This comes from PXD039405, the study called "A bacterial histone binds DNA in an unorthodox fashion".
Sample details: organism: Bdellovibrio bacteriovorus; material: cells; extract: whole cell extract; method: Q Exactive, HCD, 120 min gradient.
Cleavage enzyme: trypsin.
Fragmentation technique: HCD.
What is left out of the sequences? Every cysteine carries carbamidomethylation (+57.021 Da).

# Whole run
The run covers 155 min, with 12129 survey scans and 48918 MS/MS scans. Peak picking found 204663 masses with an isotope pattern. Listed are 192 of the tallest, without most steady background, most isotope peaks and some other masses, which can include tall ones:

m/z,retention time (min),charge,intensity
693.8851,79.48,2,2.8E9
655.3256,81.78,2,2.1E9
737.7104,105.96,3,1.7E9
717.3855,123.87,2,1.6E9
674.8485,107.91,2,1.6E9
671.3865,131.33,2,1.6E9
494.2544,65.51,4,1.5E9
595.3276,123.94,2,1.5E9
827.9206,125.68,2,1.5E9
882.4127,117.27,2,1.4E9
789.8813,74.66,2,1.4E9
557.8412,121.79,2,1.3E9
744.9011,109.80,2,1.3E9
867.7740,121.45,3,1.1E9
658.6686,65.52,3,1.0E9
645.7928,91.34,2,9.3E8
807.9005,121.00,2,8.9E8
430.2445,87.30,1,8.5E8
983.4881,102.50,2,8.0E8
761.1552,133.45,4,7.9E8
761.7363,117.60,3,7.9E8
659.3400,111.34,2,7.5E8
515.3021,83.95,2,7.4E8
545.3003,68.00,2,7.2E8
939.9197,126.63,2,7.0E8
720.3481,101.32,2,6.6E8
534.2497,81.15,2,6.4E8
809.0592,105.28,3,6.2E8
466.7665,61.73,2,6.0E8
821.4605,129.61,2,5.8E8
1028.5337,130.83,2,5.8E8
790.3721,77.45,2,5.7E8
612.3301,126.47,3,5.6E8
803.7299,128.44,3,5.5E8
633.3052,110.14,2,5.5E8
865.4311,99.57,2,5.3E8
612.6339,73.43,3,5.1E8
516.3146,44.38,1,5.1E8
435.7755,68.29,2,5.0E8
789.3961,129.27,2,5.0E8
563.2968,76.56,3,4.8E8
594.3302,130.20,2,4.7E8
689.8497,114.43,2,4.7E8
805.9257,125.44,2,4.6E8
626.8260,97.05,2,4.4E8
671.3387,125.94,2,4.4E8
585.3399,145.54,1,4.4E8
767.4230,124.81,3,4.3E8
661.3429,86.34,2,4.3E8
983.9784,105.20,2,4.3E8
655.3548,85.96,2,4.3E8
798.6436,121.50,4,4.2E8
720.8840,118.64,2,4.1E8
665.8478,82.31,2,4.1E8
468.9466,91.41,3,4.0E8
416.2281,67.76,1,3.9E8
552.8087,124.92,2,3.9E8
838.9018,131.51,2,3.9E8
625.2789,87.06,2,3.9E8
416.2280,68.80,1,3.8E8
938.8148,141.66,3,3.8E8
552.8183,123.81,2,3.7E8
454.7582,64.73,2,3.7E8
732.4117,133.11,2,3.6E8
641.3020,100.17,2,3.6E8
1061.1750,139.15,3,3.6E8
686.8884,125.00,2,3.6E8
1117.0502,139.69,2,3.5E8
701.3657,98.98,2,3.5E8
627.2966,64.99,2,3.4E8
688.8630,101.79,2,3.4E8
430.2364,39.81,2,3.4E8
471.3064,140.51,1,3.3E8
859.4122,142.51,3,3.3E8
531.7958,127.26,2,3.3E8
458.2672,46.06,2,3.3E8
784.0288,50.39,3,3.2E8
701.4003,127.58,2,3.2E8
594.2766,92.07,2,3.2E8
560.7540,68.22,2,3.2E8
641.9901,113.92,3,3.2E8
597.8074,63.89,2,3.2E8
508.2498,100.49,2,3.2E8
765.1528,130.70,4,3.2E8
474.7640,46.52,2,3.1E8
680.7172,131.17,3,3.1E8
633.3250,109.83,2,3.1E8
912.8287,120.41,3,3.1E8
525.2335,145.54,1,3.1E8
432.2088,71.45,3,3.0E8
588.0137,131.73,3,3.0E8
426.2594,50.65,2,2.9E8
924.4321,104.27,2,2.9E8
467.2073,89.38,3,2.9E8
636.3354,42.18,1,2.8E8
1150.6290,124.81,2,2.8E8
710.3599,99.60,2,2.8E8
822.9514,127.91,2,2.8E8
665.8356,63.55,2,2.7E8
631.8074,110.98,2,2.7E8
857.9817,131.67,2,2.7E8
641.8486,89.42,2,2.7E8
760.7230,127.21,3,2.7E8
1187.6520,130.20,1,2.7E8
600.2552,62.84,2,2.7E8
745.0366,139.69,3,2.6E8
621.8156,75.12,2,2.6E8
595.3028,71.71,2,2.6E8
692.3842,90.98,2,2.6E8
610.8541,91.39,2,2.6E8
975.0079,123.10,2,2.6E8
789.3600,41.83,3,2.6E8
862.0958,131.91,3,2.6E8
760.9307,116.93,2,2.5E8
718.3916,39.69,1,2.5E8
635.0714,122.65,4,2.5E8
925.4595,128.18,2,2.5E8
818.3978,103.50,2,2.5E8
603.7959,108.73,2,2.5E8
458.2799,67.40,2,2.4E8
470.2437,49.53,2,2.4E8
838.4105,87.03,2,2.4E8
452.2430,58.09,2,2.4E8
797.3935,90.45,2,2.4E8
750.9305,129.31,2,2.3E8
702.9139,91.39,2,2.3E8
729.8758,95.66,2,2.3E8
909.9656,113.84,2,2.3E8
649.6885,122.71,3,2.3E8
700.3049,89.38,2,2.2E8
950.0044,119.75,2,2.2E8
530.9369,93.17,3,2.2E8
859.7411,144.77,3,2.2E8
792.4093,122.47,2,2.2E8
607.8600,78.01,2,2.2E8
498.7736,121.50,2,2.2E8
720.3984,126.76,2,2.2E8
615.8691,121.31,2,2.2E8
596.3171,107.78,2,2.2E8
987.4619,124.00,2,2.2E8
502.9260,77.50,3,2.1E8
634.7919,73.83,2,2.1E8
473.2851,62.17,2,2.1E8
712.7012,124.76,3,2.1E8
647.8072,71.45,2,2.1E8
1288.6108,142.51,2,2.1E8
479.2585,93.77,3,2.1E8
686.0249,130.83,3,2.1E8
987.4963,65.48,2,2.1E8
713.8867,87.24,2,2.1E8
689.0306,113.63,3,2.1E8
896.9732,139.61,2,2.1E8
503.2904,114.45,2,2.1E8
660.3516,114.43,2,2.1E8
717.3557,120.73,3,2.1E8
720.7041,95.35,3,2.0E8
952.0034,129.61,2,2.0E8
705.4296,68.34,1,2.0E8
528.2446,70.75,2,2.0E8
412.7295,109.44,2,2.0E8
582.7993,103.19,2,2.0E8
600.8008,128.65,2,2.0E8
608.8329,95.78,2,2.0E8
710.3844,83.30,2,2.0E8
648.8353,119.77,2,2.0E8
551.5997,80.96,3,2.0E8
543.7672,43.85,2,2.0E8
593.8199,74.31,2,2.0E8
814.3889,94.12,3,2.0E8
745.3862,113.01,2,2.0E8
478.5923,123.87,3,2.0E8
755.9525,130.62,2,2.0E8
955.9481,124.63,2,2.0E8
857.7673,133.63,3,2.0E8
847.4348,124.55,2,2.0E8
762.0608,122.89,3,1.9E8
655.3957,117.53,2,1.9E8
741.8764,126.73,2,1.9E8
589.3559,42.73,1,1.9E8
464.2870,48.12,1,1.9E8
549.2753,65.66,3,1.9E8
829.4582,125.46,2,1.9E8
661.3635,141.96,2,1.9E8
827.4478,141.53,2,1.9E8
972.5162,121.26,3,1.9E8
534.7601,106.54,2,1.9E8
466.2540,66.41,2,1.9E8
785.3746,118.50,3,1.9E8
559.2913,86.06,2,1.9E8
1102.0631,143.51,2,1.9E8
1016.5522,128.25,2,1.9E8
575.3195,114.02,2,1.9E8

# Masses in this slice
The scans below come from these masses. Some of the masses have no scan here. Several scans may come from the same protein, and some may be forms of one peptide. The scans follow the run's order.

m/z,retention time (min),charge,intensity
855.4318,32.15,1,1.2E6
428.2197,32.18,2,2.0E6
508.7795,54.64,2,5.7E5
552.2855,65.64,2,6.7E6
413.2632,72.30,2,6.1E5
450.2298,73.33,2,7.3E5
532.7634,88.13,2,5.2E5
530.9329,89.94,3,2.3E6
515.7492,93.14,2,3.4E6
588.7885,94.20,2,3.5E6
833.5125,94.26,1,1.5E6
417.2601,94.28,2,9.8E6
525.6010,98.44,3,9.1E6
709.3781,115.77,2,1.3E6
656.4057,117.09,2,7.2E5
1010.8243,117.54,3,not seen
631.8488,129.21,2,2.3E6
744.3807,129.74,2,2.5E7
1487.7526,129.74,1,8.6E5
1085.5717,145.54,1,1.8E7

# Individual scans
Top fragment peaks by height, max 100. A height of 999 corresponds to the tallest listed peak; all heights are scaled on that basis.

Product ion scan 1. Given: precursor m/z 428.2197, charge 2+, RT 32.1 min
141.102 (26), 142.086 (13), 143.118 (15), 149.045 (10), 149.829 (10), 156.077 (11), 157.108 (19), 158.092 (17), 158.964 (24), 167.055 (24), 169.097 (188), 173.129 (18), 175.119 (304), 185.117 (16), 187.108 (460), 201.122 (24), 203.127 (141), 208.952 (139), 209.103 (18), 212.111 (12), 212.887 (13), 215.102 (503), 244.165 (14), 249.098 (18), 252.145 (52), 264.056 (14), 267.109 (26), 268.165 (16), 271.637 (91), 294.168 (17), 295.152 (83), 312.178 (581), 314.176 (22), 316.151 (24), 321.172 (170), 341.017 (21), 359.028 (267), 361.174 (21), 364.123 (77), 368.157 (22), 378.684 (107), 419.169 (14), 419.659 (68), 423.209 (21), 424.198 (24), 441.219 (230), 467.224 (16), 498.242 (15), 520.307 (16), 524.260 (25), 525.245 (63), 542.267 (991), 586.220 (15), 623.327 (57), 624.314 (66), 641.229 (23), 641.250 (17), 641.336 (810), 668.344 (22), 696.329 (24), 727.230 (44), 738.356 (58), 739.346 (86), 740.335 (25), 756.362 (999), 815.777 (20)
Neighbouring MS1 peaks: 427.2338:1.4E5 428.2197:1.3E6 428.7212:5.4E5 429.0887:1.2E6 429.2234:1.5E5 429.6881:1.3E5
Fragment ions:
157.108,y1-H2O
158.092,y1-NH3
173.129,internal VT-CO
175.119,y1
187.108,a2
201.122,internal VT
215.102,b2
249.098,internal EH-H2O
267.109,internal EH
271.637,y4²⁺
294.168,y2-H2O
295.152,y2-NH3
312.178,y2
316.151,internal DVT
321.172,y5²⁺
368.157,internal TEH
378.684,y6²⁺
423.209,y3-H2O
441.219,y3
467.224,internal VTEH
524.260,y4-H2O
525.245,y4-NH3
542.267,y4
623.327,y5-H2O
624.314,y5-NH3
641.336,y5
738.356,y6-H2O
756.362,y6
Assignment: VDVTEHR
Match probability: 99%
Protein: Putative methylmalonyl-CoA decarboxylase, gamma-subunit (Bd3862, Q6MGR2)

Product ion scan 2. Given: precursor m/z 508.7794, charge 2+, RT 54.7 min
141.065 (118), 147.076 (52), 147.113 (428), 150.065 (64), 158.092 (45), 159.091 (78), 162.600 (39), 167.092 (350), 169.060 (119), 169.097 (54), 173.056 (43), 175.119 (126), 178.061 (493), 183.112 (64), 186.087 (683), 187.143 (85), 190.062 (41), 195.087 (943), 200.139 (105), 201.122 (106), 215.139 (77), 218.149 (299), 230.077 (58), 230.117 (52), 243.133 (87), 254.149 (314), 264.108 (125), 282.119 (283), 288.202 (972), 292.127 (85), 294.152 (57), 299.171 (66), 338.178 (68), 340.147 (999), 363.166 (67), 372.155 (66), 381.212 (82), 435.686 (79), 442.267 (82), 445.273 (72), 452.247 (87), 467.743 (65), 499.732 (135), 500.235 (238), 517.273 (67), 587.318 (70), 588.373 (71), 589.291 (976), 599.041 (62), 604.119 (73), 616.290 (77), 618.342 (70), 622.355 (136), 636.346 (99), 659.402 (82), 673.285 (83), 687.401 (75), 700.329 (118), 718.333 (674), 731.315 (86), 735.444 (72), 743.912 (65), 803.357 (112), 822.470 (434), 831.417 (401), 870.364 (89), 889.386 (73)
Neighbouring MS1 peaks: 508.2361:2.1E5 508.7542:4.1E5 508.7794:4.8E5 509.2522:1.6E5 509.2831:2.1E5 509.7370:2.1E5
Fragment ions:
147.113,y1
167.092,a2
195.087,b2
200.139,y2-H2O
201.122,y2-NH3
218.149,y2
264.108,b3-H2O
282.119,b3
292.127,internal GAY
363.166,internal GAYA
381.212,y3
452.247,y4
622.355,y6
636.346,b7
735.444,y7
822.470,y8
Assignment: GHSLLGAYAK
Match probability: 99%
Protein: Putative siderophore biosynthesis protein IucC (iucC, Q6MMQ2)
Likely interfering peptide: ANLEGEDIR (2+), giving y1 175.119, b2 186.087, y2 288.202, b3 299.171, y5 589.291, y6 718.333, y7 831.417

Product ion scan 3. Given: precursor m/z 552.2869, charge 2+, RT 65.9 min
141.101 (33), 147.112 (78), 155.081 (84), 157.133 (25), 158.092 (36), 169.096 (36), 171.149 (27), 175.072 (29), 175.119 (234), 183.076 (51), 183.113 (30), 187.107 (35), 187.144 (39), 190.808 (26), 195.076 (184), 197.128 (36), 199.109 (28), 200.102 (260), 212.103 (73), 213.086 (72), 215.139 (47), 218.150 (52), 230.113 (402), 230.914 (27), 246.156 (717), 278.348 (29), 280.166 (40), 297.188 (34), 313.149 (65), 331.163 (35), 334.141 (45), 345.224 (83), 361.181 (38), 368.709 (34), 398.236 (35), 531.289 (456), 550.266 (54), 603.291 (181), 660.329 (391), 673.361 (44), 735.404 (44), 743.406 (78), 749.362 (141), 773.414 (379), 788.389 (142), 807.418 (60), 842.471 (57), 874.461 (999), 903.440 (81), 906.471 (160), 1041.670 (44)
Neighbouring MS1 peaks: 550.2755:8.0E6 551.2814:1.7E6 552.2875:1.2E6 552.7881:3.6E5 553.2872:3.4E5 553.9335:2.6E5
Fragment ions:
158.092,y1-NH3
175.119,y1
187.144,internal TL-CO
197.128,internal TL-H2O
212.103,b2-H2O
213.086,b2-NH3
215.139,internal TL
230.113,b2
246.156,y2
313.149,b3-H2O
331.163,b3
361.181,y3
531.289,y5
660.329,y6
773.414,y7
874.461,y8
Assignment: TQTLEGLDAR
Match probability: 99%
Protein: Putative siderophore biosynthesis protein IucC (iucC, Q6MMQ2)

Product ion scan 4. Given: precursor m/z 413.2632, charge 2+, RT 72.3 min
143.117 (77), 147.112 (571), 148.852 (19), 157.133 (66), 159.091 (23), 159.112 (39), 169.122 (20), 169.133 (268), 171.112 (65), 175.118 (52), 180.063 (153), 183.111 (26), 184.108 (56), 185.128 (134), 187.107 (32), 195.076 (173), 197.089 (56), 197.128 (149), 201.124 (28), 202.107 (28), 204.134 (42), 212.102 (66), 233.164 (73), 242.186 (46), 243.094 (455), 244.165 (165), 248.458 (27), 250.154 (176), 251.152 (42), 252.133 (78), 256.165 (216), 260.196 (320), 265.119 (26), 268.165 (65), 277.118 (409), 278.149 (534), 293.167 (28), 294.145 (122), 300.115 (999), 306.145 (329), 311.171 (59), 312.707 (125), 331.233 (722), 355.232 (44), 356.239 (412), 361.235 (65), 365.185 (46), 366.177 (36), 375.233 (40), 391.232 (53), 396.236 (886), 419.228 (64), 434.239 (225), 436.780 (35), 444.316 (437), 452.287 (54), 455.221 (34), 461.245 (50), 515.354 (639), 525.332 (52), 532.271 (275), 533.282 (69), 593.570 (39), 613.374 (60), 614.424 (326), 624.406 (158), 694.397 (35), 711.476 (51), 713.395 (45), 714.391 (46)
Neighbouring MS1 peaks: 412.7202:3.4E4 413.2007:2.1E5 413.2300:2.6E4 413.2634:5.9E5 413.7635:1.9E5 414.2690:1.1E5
Fragment ions:
147.112,y1
184.108,a2
195.076,b2-NH3
212.102,b2
242.186,y2-H2O
256.165,internal ALA
260.196,y2
268.165,internal PVA
294.145,b3-NH3
311.171,b3
331.233,y3
355.232,internal VALA
356.239,y7²⁺
365.185,b4-NH3
444.316,y4
452.287,internal PVALA
515.354,y5
614.424,y6
711.476,y7
Assignment: NPVALALK
Match probability: 99%
Protein: Putative siderophore biosynthesis protein IucC (iucC, Q6MMQ2)

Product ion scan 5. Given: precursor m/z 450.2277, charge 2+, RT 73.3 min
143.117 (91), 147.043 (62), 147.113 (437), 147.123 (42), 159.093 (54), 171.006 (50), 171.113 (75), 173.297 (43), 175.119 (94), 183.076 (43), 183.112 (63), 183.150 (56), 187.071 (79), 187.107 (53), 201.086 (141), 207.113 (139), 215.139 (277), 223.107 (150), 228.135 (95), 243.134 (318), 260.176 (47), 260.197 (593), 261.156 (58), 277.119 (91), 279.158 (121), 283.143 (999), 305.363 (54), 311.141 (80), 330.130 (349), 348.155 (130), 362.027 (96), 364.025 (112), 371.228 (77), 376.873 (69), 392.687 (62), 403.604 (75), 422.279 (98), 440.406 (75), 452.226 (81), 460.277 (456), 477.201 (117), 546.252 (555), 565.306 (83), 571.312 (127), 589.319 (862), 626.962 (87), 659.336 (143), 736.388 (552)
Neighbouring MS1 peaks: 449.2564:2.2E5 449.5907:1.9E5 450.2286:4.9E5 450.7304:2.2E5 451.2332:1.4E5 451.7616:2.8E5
Fragment ions:
147.113,y1
183.076,internal EA-H2O
201.086,internal EA
215.139,internal EL-CO
243.134,internal EL
260.197,y2
277.119,internal FE
283.143,a2
311.141,b2
330.130,internal EAE
348.155,internal FEA
371.228,y3-H2O
460.277,y4
477.201,internal FEAE
571.312,y5-H2O
589.319,y5
736.388,y6
Assignment: YFEAELK
Match probability: 85%
Other contenders: something unlisted, 15%
Protein: Putative methylmalonyl-CoA decarboxylase, gamma-subunit (Bd3862, Q6MGR2)

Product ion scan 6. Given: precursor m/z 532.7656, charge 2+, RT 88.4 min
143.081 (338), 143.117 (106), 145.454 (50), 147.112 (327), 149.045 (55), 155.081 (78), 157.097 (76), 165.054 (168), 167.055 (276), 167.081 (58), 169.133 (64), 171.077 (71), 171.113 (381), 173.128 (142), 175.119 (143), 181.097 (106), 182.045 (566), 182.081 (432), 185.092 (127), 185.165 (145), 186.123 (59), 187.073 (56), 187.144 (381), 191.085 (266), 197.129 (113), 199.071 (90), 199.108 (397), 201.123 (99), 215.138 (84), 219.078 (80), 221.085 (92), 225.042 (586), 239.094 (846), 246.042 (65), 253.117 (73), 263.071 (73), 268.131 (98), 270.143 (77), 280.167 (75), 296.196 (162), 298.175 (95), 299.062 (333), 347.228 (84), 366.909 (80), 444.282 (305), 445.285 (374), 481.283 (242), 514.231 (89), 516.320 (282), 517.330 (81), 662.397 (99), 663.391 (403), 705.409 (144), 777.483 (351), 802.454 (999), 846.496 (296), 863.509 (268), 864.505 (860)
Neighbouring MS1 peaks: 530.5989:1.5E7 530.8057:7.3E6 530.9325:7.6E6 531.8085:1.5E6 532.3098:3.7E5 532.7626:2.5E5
Fragment ions: none
Assignment: no peptide assigned

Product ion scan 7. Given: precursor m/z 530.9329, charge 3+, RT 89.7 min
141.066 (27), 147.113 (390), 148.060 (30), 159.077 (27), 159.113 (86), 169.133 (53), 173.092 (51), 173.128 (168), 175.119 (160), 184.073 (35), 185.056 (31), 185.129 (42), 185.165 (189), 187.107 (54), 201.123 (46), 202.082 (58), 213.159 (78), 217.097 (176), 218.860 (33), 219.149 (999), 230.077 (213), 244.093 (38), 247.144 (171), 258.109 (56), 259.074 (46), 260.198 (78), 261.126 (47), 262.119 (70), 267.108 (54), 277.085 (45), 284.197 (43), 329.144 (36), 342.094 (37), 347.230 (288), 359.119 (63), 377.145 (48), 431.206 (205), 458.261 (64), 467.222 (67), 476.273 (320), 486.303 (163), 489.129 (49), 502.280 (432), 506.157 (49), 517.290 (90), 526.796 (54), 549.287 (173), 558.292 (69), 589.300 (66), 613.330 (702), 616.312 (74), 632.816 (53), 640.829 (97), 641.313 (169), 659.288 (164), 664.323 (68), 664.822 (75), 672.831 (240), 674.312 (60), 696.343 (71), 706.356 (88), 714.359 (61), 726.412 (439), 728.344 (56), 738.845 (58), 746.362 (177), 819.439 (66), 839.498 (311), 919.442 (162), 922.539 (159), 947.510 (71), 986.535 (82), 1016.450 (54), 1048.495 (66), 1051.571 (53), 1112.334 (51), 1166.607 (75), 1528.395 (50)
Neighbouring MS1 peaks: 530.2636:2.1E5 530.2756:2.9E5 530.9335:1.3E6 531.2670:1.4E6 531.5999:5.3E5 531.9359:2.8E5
Fragment ions:
147.113,y1
173.128,internal SL-CO
201.123,internal SL
202.082,internal ND-CO
219.149,a2
230.077,internal ND
247.144,b2
259.074,internal EM(ox)-H2O
260.198,y2
261.126,internal M(ox)L
262.119,internal FN
267.108,internal HE
277.085,internal EM(ox)
347.230,y3
359.119,internal NDE
377.145,internal FND
458.261,y4-H2O
467.222,internal LHES
476.273,y4
506.157,internal NDEM(ox)
549.287,y9-H2O²⁺
558.292,y9²⁺
613.330,y5
640.829,y11-CH4SO²⁺
672.831,y11²⁺
714.359,y12-CH4SO²⁺
726.412,y6
746.362,y12²⁺
839.498,y7
922.539,y8-CH4SO
986.535,y8
1166.607,y10-CH4SO
Assignment: VFNDEM(ox)LLHESLK
Match probability: 99%
Protein: Putative methylmalonyl-CoA decarboxylase, gamma-subunit (Bd3862, Q6MGR2)

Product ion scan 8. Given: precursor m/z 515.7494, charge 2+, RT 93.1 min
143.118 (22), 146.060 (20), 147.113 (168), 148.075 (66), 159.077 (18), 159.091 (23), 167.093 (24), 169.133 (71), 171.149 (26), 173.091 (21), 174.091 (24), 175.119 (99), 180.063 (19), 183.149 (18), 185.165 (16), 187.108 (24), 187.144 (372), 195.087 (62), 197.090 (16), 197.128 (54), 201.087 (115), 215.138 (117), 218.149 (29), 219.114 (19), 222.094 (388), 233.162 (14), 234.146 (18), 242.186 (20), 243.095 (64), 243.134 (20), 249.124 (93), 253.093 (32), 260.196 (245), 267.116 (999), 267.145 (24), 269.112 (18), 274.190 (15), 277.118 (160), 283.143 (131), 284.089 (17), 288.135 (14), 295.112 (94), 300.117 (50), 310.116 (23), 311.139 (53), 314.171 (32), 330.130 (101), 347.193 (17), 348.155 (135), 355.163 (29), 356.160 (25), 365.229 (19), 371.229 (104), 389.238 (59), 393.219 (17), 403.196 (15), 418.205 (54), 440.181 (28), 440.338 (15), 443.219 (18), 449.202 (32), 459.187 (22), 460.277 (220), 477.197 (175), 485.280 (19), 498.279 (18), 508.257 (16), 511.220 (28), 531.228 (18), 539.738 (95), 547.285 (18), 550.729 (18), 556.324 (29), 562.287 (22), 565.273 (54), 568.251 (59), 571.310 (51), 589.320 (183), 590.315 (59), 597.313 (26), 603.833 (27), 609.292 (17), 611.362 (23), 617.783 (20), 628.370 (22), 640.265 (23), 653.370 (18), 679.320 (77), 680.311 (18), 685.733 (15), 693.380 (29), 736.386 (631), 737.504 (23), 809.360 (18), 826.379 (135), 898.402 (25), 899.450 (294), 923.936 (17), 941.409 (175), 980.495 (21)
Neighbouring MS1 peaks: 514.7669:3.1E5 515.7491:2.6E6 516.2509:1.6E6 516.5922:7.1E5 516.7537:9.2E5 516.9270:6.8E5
Relative to scan 5, this peptide measures about 131.04 Da heavier. The peaks in common include that scan's y1, y2, y4, y5 and y6.
Fragment ions:
147.113,y1
173.091,internal EA-CO
201.087,internal EA
242.186,y2-H2O
243.134,internal EL
249.124,internal FE-CO
260.196,y2
267.116,a2
277.118,internal FE
283.143,internal YF-CO
295.112,b2
311.139,internal YF
314.171,internal AEL
330.130,internal EAE
348.155,internal FEA
371.229,y3-H2O
389.238,y3
440.181,internal YFE
460.277,y4
477.197,internal FEAE
511.220,internal YFEA
571.310,y5-H2O
589.320,y5
736.386,y6
899.450,y7
Assignment: MYFEAELK
Match probability: 99%
Protein: Putative methylmalonyl-CoA decarboxylase, gamma-subunit (Bd3862, Q6MGR2)
Likely interfering peptide: TLVVGHDFNFGADR (3+), giving y1 175.119, b2 215.138, y4 418.205, y5 565.273, y6 679.320, y7 826.379, y8 941.409

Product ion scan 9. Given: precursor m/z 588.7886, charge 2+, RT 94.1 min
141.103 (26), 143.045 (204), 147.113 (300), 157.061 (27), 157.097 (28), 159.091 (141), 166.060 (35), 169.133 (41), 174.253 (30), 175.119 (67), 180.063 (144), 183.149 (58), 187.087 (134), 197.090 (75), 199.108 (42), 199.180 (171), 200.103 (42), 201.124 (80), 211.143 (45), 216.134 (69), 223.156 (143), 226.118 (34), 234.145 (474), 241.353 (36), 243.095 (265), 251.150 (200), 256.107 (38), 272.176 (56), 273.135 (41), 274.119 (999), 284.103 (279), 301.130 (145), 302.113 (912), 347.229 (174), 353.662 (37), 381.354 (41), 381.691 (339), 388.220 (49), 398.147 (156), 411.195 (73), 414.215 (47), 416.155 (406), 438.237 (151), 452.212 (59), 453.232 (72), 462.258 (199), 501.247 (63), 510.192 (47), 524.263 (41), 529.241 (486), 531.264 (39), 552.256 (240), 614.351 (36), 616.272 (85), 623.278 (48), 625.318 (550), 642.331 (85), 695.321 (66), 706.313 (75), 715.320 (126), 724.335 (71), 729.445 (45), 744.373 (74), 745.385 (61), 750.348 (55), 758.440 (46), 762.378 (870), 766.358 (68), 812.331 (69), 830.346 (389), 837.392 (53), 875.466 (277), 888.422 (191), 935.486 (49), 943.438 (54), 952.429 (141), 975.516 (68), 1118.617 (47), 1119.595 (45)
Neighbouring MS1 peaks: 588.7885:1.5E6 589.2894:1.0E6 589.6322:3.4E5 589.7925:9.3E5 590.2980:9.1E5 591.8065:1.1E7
Fragment ions:
147.113,y1
159.091,W immonium
201.124,internal IS
216.134,y2-H2O
223.156,internal IH-CO
234.145,y2
251.150,internal IH
273.135,internal HY-CO
274.119,a2
284.103,b2-H2O
301.130,internal HY
302.113,b2
347.229,y3
381.691,y6²⁺
414.215,internal IHY
416.155,internal HYD
438.237,y7²⁺
462.258,y4
524.263,a4
529.241,internal IHYD
552.256,b4
625.318,y5
715.320,b5
744.373,y6-H2O
762.378,y6
812.331,b6-H2O
830.346,b6
875.466,y7
943.438,b7
Assignment: DWIHYDISK
Match probability: 99%
Protein: Putative methylmalonyl-CoA decarboxylase, gamma-subunit (Bd3862, Q6MGR2)

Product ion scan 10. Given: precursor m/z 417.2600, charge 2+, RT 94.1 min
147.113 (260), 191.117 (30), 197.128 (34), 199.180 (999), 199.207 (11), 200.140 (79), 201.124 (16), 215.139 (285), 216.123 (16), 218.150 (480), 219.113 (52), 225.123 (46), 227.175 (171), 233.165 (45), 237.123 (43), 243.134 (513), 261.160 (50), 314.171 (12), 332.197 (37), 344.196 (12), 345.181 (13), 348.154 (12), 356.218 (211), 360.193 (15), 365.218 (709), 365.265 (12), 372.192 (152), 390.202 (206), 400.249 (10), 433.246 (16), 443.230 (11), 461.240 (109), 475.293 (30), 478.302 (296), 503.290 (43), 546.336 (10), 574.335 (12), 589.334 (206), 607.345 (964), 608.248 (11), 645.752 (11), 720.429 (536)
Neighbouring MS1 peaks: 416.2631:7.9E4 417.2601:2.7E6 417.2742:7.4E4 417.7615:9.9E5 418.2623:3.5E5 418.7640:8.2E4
Fragment ions:
147.113,y1
191.117,internal FA-CO
199.180,a2
200.140,y2-H2O
201.124,y2-NH3
215.139,internal IE-CO
218.150,y2
219.113,internal FA
225.123,internal IE-H2O
227.175,b2
233.165,internal IF-CO
243.134,internal IE
261.160,internal IF
332.197,internal IFA
356.218,b3
365.218,y3
372.192,internal EIF-H2O
390.202,internal EIF
461.240,internal EIFA
478.302,y4
503.290,internal IEIF
589.334,y5-H2O
607.345,y5
720.429,y6
Assignment: IIEIFAK
Match probability: 99%
Protein: Putative methylmalonyl-CoA decarboxylase, gamma-subunit (Bd3862, Q6MGR2)

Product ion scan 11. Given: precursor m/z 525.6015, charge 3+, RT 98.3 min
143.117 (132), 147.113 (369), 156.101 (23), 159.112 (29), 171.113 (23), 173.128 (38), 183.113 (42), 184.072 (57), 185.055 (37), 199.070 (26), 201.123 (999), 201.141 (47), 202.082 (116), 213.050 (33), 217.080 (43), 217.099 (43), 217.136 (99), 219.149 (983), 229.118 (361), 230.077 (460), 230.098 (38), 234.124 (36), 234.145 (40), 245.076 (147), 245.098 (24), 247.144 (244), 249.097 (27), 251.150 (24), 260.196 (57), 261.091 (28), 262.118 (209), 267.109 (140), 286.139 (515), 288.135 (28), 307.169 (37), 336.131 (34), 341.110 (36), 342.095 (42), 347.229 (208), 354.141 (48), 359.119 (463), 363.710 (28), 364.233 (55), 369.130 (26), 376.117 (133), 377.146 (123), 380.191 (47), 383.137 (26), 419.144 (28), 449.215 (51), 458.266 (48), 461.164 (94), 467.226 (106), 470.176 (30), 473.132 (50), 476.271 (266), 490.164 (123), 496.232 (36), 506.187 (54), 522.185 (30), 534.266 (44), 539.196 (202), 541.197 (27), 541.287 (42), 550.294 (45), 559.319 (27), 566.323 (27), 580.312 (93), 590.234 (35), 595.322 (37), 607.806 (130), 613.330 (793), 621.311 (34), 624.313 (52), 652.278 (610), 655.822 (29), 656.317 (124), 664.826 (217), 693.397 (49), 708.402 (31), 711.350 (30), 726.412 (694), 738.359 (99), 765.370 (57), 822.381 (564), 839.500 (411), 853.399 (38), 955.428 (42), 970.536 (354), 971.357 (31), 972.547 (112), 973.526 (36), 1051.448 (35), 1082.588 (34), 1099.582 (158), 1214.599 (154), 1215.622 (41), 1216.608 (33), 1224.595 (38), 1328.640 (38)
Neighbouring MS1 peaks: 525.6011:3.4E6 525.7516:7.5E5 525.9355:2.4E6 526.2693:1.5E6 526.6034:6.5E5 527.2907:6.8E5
Compared with scan 7, this peptide measures about 15.99 Da lighter. Recurring here: scan 7's b2, y1, y2, y3, y4, y5, y6 and y7. Shifted by that mass, divided by the ion's charge: scan 7's y8 to 970.536, y9²⁺ to 550.294, y11²⁺ to 664.826, y12²⁺ to 738.359.
Fragment ions:
147.113,y1
173.128,internal SL-CO
183.113,internal SL-H2O
199.070,internal ES-H2O
201.123,internal SL
202.082,internal ND-CO
217.080,internal ES
219.149,a2
230.077,internal ND
234.124,internal FN-CO
245.076,internal DE
247.144,b2
249.097,internal HE-H2O
251.150,internal LH
260.196,y2
261.091,internal EM
262.118,internal FN
267.109,internal HE
307.169,y5²⁺
336.131,internal HES-H2O
341.110,internal NDE-H2O
347.229,y3
354.141,internal HES
359.119,internal NDE
363.710,y6²⁺
364.233,internal LLH
376.117,internal DEM
377.146,internal FND
380.191,internal LHE
467.226,internal LHES
476.271,y4
506.187,internal FNDE
541.287,y9-H2O²⁺
550.294,y9²⁺
595.322,y5-H2O
607.806,y10²⁺
613.330,y5
655.822,y11-H2O²⁺
656.317,y11-NH3²⁺
664.826,y11²⁺
708.402,y6-H2O
726.412,y6
738.359,y12²⁺
839.500,y7
970.536,y8
1099.582,y9
1214.599,y10
1328.640,y11
Assignment: VFNDEMLLHESLK
Match probability: 99%
Protein: Putative methylmalonyl-CoA decarboxylase, gamma-subunit (Bd3862, Q6MGR2)

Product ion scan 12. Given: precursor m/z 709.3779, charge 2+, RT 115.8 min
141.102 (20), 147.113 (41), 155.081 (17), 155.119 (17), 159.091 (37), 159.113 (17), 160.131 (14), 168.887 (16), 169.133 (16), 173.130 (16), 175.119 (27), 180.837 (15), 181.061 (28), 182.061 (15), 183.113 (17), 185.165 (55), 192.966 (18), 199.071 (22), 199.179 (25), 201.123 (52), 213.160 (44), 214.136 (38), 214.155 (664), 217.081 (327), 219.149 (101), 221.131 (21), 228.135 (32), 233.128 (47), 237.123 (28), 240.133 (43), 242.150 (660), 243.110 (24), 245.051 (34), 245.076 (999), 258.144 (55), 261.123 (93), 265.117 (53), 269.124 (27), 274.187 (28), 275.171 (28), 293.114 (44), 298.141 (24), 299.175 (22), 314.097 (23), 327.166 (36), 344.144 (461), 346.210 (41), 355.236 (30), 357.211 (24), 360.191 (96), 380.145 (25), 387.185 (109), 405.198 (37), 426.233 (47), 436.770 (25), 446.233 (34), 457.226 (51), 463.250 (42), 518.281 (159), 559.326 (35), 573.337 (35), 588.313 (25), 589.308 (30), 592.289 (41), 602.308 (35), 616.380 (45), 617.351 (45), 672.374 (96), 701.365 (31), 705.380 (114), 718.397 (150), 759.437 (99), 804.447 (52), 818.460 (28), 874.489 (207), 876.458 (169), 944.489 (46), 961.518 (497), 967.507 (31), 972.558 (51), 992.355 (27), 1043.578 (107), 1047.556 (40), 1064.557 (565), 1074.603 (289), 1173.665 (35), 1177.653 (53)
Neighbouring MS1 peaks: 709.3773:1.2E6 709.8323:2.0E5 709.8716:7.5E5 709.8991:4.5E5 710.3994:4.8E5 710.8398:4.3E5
Fragment ions:
147.113,y1
173.130,internal LS-CO
183.113,internal LS-H2O
185.165,internal VL-CO
201.123,internal LS
213.160,internal VL
217.081,a2
245.076,b2
258.144,y2-H2O
344.144,b3
357.211,internal VLSG
387.185,y3-H2O
405.198,y3
457.226,b4
518.281,y4
617.351,y5
701.365,y6-NH3
718.397,y6
874.489,y8
944.489,y9-NH3
961.518,y9
1074.603,y10
1173.665,y11
Assignment: DEVLSGVTVLEEK
Match probability: 99%
Protein: Putative siderophore biosynthesis protein IucC (iucC, Q6MMQ2)

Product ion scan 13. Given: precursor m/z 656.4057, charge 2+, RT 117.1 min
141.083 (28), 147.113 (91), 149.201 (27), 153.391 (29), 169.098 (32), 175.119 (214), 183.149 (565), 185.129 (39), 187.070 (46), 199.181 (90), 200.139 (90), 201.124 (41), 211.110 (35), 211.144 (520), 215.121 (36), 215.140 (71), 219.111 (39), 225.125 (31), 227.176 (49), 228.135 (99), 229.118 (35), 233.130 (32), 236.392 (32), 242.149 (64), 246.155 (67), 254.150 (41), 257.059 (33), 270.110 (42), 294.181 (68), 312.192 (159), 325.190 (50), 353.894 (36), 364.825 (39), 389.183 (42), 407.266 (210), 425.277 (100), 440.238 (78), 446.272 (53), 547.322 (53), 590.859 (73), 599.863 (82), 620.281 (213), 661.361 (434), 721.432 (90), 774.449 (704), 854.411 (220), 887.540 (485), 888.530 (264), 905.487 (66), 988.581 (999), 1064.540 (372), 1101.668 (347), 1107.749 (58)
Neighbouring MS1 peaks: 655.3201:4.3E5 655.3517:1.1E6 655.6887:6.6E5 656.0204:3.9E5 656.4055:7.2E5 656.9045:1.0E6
Fragment ions:
175.119,y1
183.149,a2
185.129,internal AI
199.181,internal IL-CO
200.139,internal LN-CO
211.144,b2
215.140,internal IT
227.176,internal IL
228.135,internal LN
294.181,internal PIT-H2O
312.192,internal PIT
407.266,b4-H2O
425.277,b4
446.272,y4
547.322,y5
590.859,y11-H2O²⁺
599.863,y11²⁺
661.361,y6
774.449,y7
887.540,y8
988.581,y9
1101.668,y10
Assignment: LPITILNTSAIR
Match probability: 99%
Protein: Putative siderophore biosynthesis protein IucC (iucC, Q6MMQ2)

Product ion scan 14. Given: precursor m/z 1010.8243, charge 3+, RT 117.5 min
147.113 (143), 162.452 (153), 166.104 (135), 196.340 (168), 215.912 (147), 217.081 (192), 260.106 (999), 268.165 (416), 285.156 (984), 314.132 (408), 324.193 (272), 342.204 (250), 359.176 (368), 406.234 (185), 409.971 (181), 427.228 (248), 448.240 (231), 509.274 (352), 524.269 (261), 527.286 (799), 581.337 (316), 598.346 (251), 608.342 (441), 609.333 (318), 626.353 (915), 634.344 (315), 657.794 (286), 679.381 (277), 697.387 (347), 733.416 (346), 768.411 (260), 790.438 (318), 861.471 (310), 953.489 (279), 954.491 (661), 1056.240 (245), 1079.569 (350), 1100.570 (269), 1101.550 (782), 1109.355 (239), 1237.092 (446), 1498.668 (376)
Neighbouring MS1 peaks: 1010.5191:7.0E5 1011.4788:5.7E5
Fragment ions: none
Assignment: no peptide assigned

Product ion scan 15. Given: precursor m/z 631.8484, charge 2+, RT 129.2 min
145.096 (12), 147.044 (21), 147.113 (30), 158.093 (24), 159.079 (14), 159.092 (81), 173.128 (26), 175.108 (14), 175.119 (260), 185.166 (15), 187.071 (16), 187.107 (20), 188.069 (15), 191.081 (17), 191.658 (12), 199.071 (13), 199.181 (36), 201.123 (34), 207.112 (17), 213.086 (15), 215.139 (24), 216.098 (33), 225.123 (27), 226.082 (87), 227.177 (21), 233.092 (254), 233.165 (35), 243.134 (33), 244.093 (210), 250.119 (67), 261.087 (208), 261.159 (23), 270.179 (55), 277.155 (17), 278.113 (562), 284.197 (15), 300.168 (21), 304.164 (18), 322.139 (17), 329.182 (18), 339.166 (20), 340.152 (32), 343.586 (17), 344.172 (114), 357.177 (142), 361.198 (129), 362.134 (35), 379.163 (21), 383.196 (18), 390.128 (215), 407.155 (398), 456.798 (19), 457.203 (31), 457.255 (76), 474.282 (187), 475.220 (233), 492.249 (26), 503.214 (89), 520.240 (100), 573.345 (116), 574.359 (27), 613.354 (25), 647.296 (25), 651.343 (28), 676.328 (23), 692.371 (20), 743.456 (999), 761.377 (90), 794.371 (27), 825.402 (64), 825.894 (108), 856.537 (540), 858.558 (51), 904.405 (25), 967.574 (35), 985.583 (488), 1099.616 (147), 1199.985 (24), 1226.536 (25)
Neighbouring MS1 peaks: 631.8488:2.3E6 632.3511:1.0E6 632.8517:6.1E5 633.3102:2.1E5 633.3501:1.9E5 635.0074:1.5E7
Fragment ions:
158.093,y1-NH3
159.092,W immonium
175.119,y1
199.181,internal LL-CO
215.139,internal EL-CO
216.098,internal NE-CO
225.123,internal EL-H2O
226.082,internal NE-H2O
227.177,internal LL
243.134,internal EL
244.093,internal NE
250.119,a2
261.087,b2-NH3
270.179,internal LGV
278.113,b2
284.197,internal LLG
300.168,internal LW
339.166,internal NEL-H2O
344.172,y2-NH3
357.177,internal NEL
361.198,y2
379.163,a3
390.128,b3-NH3
407.155,b3
457.255,y3-NH3
474.282,y3
503.214,b4-NH3
520.240,b4
573.345,y4
743.456,y6
856.537,y7
967.574,y8-H2O
985.583,y8
1099.616,y9
Assignment: YNELLGVLWR
Match probability: 99%
Protein: Putative siderophore biosynthesis protein IucC (iucC, Q6MMQ2)

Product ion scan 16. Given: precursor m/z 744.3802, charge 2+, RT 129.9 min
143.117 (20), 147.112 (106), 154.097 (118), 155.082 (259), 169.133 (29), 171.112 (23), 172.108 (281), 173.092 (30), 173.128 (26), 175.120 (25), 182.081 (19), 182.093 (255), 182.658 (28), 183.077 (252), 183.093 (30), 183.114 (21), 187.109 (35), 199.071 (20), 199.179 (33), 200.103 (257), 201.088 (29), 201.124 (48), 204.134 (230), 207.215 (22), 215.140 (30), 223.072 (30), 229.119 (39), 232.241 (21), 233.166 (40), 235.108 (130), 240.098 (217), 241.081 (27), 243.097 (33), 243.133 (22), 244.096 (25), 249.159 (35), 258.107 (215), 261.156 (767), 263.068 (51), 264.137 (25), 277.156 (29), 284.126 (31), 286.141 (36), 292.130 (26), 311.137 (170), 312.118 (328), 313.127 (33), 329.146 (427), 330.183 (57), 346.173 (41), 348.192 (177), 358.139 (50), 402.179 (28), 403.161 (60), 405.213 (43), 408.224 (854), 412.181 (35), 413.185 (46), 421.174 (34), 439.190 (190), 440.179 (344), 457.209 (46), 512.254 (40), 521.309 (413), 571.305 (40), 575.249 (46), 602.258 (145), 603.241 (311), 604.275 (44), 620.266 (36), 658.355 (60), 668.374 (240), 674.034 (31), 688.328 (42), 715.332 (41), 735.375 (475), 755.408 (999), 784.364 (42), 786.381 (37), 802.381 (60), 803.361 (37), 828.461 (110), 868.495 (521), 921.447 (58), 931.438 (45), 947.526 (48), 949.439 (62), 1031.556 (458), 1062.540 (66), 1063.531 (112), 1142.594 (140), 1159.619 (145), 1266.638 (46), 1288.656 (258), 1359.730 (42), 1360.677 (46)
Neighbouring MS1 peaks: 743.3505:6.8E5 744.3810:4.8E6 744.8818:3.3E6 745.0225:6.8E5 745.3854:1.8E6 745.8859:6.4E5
Fragment ions:
147.112,y1
172.108,a2
173.092,internal AE-CO
173.128,internal IS-CO
182.093,b2-H2O
183.077,b2-NH3
183.114,internal IS-H2O
187.109,y2-NH3
200.103,b2
201.088,internal AE
201.124,internal IS
204.134,y2
235.108,internal SF
240.098,internal EQ-H2O
249.159,internal YI-CO
258.107,internal EQ
261.156,y3
277.156,internal YI
292.130,internal QY
311.137,b3-H2O
312.118,b3-NH3
329.146,b3
330.183,internal ISF-H2O
348.192,internal ISF
403.161,internal EQY-H2O
405.213,internal QYI
408.224,y4
421.174,internal EQY
439.190,b4-H2O
440.179,b4-NH3
457.209,b4
521.309,y5
571.305,y10-H2O²⁺
602.258,b5-H2O
603.241,b5-NH3
620.266,b5
668.374,y6
735.375,precursor-H2O²⁺
755.408,y7
802.381,b7-H2O
803.361,b7-NH3
868.495,y8
949.439,b8-H2O
1031.556,y9
1142.594,y10-NH3
1159.619,y10
1288.656,y11
Assignment: QAEQYISFLFGGK
Match probability: 99%
Protein: Putative methylmalonyl-CoA decarboxylase, gamma-subunit (Bd3862, Q6MGR2)

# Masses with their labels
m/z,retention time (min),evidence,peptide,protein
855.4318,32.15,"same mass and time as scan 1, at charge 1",VDVTEHR,"Putative methylmalonyl-CoA decarboxylase, gamma-subunit (Q6MGR2)"
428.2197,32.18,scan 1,VDVTEHR,"Putative methylmalonyl-CoA decarboxylase, gamma-subunit (Q6MGR2)"
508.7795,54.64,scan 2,GHSLLGAYAK,iucC
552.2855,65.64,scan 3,TQTLEGLDAR,iucC
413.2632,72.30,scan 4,NPVALALK,iucC
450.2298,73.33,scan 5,YFEAELK,"Putative methylmalonyl-CoA decarboxylase, gamma-subunit (Q6MGR2)"
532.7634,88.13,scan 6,unassigned,-
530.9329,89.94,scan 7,VFNDEM(ox)LLHESLK,"Putative methylmalonyl-CoA decarboxylase, gamma-subunit (Q6MGR2)"
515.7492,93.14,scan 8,MYFEAELK,"Putative methylmalonyl-CoA decarboxylase, gamma-subunit (Q6MGR2)"
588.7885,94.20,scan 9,DWIHYDISK,"Putative methylmalonyl-CoA decarboxylase, gamma-subunit (Q6MGR2)"
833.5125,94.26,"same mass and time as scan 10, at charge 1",IIEIFAK,"Putative methylmalonyl-CoA decarboxylase, gamma-subunit (Q6MGR2)"
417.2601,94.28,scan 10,IIEIFAK,"Putative methylmalonyl-CoA decarboxylase, gamma-subunit (Q6MGR2)"
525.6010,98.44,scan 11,VFNDEMLLHESLK,"Putative methylmalonyl-CoA decarboxylase, gamma-subunit (Q6MGR2)"
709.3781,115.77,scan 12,DEVLSGVTVLEEK,iucC
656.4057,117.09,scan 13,LPITILNTSAIR,iucC
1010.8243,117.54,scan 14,unassigned,-
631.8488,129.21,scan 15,YNELLGVLWR,iucC
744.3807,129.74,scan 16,QAEQYISFLFGGK,"Putative methylmalonyl-CoA decarboxylase, gamma-subunit (Q6MGR2)"
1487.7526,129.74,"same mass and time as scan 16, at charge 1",QAEQYISFLFGGK,"Putative methylmalonyl-CoA decarboxylase, gamma-subunit (Q6MGR2)"
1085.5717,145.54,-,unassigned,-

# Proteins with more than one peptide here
- Scans 1, 5, 7, 8, 9, 10, 11 and 16: 7 peptides of Putative methylmalonyl-CoA decarboxylase, gamma-subunit (Bd3862, Q6MGR2). These scans cover residues 1-8, 14-20, 33-41, 46-58, 84-96 and 115-121 of its 175 residues.
- Scans 2, 3, 4, 12, 13 and 15: 6 peptides of Putative siderophore biosynthesis protein IucC (iucC, Q6MMQ2). These scans cover residues 183-192, 282-293, 317-329, 349-358, 384-393 and 571-578 of its 582 residues.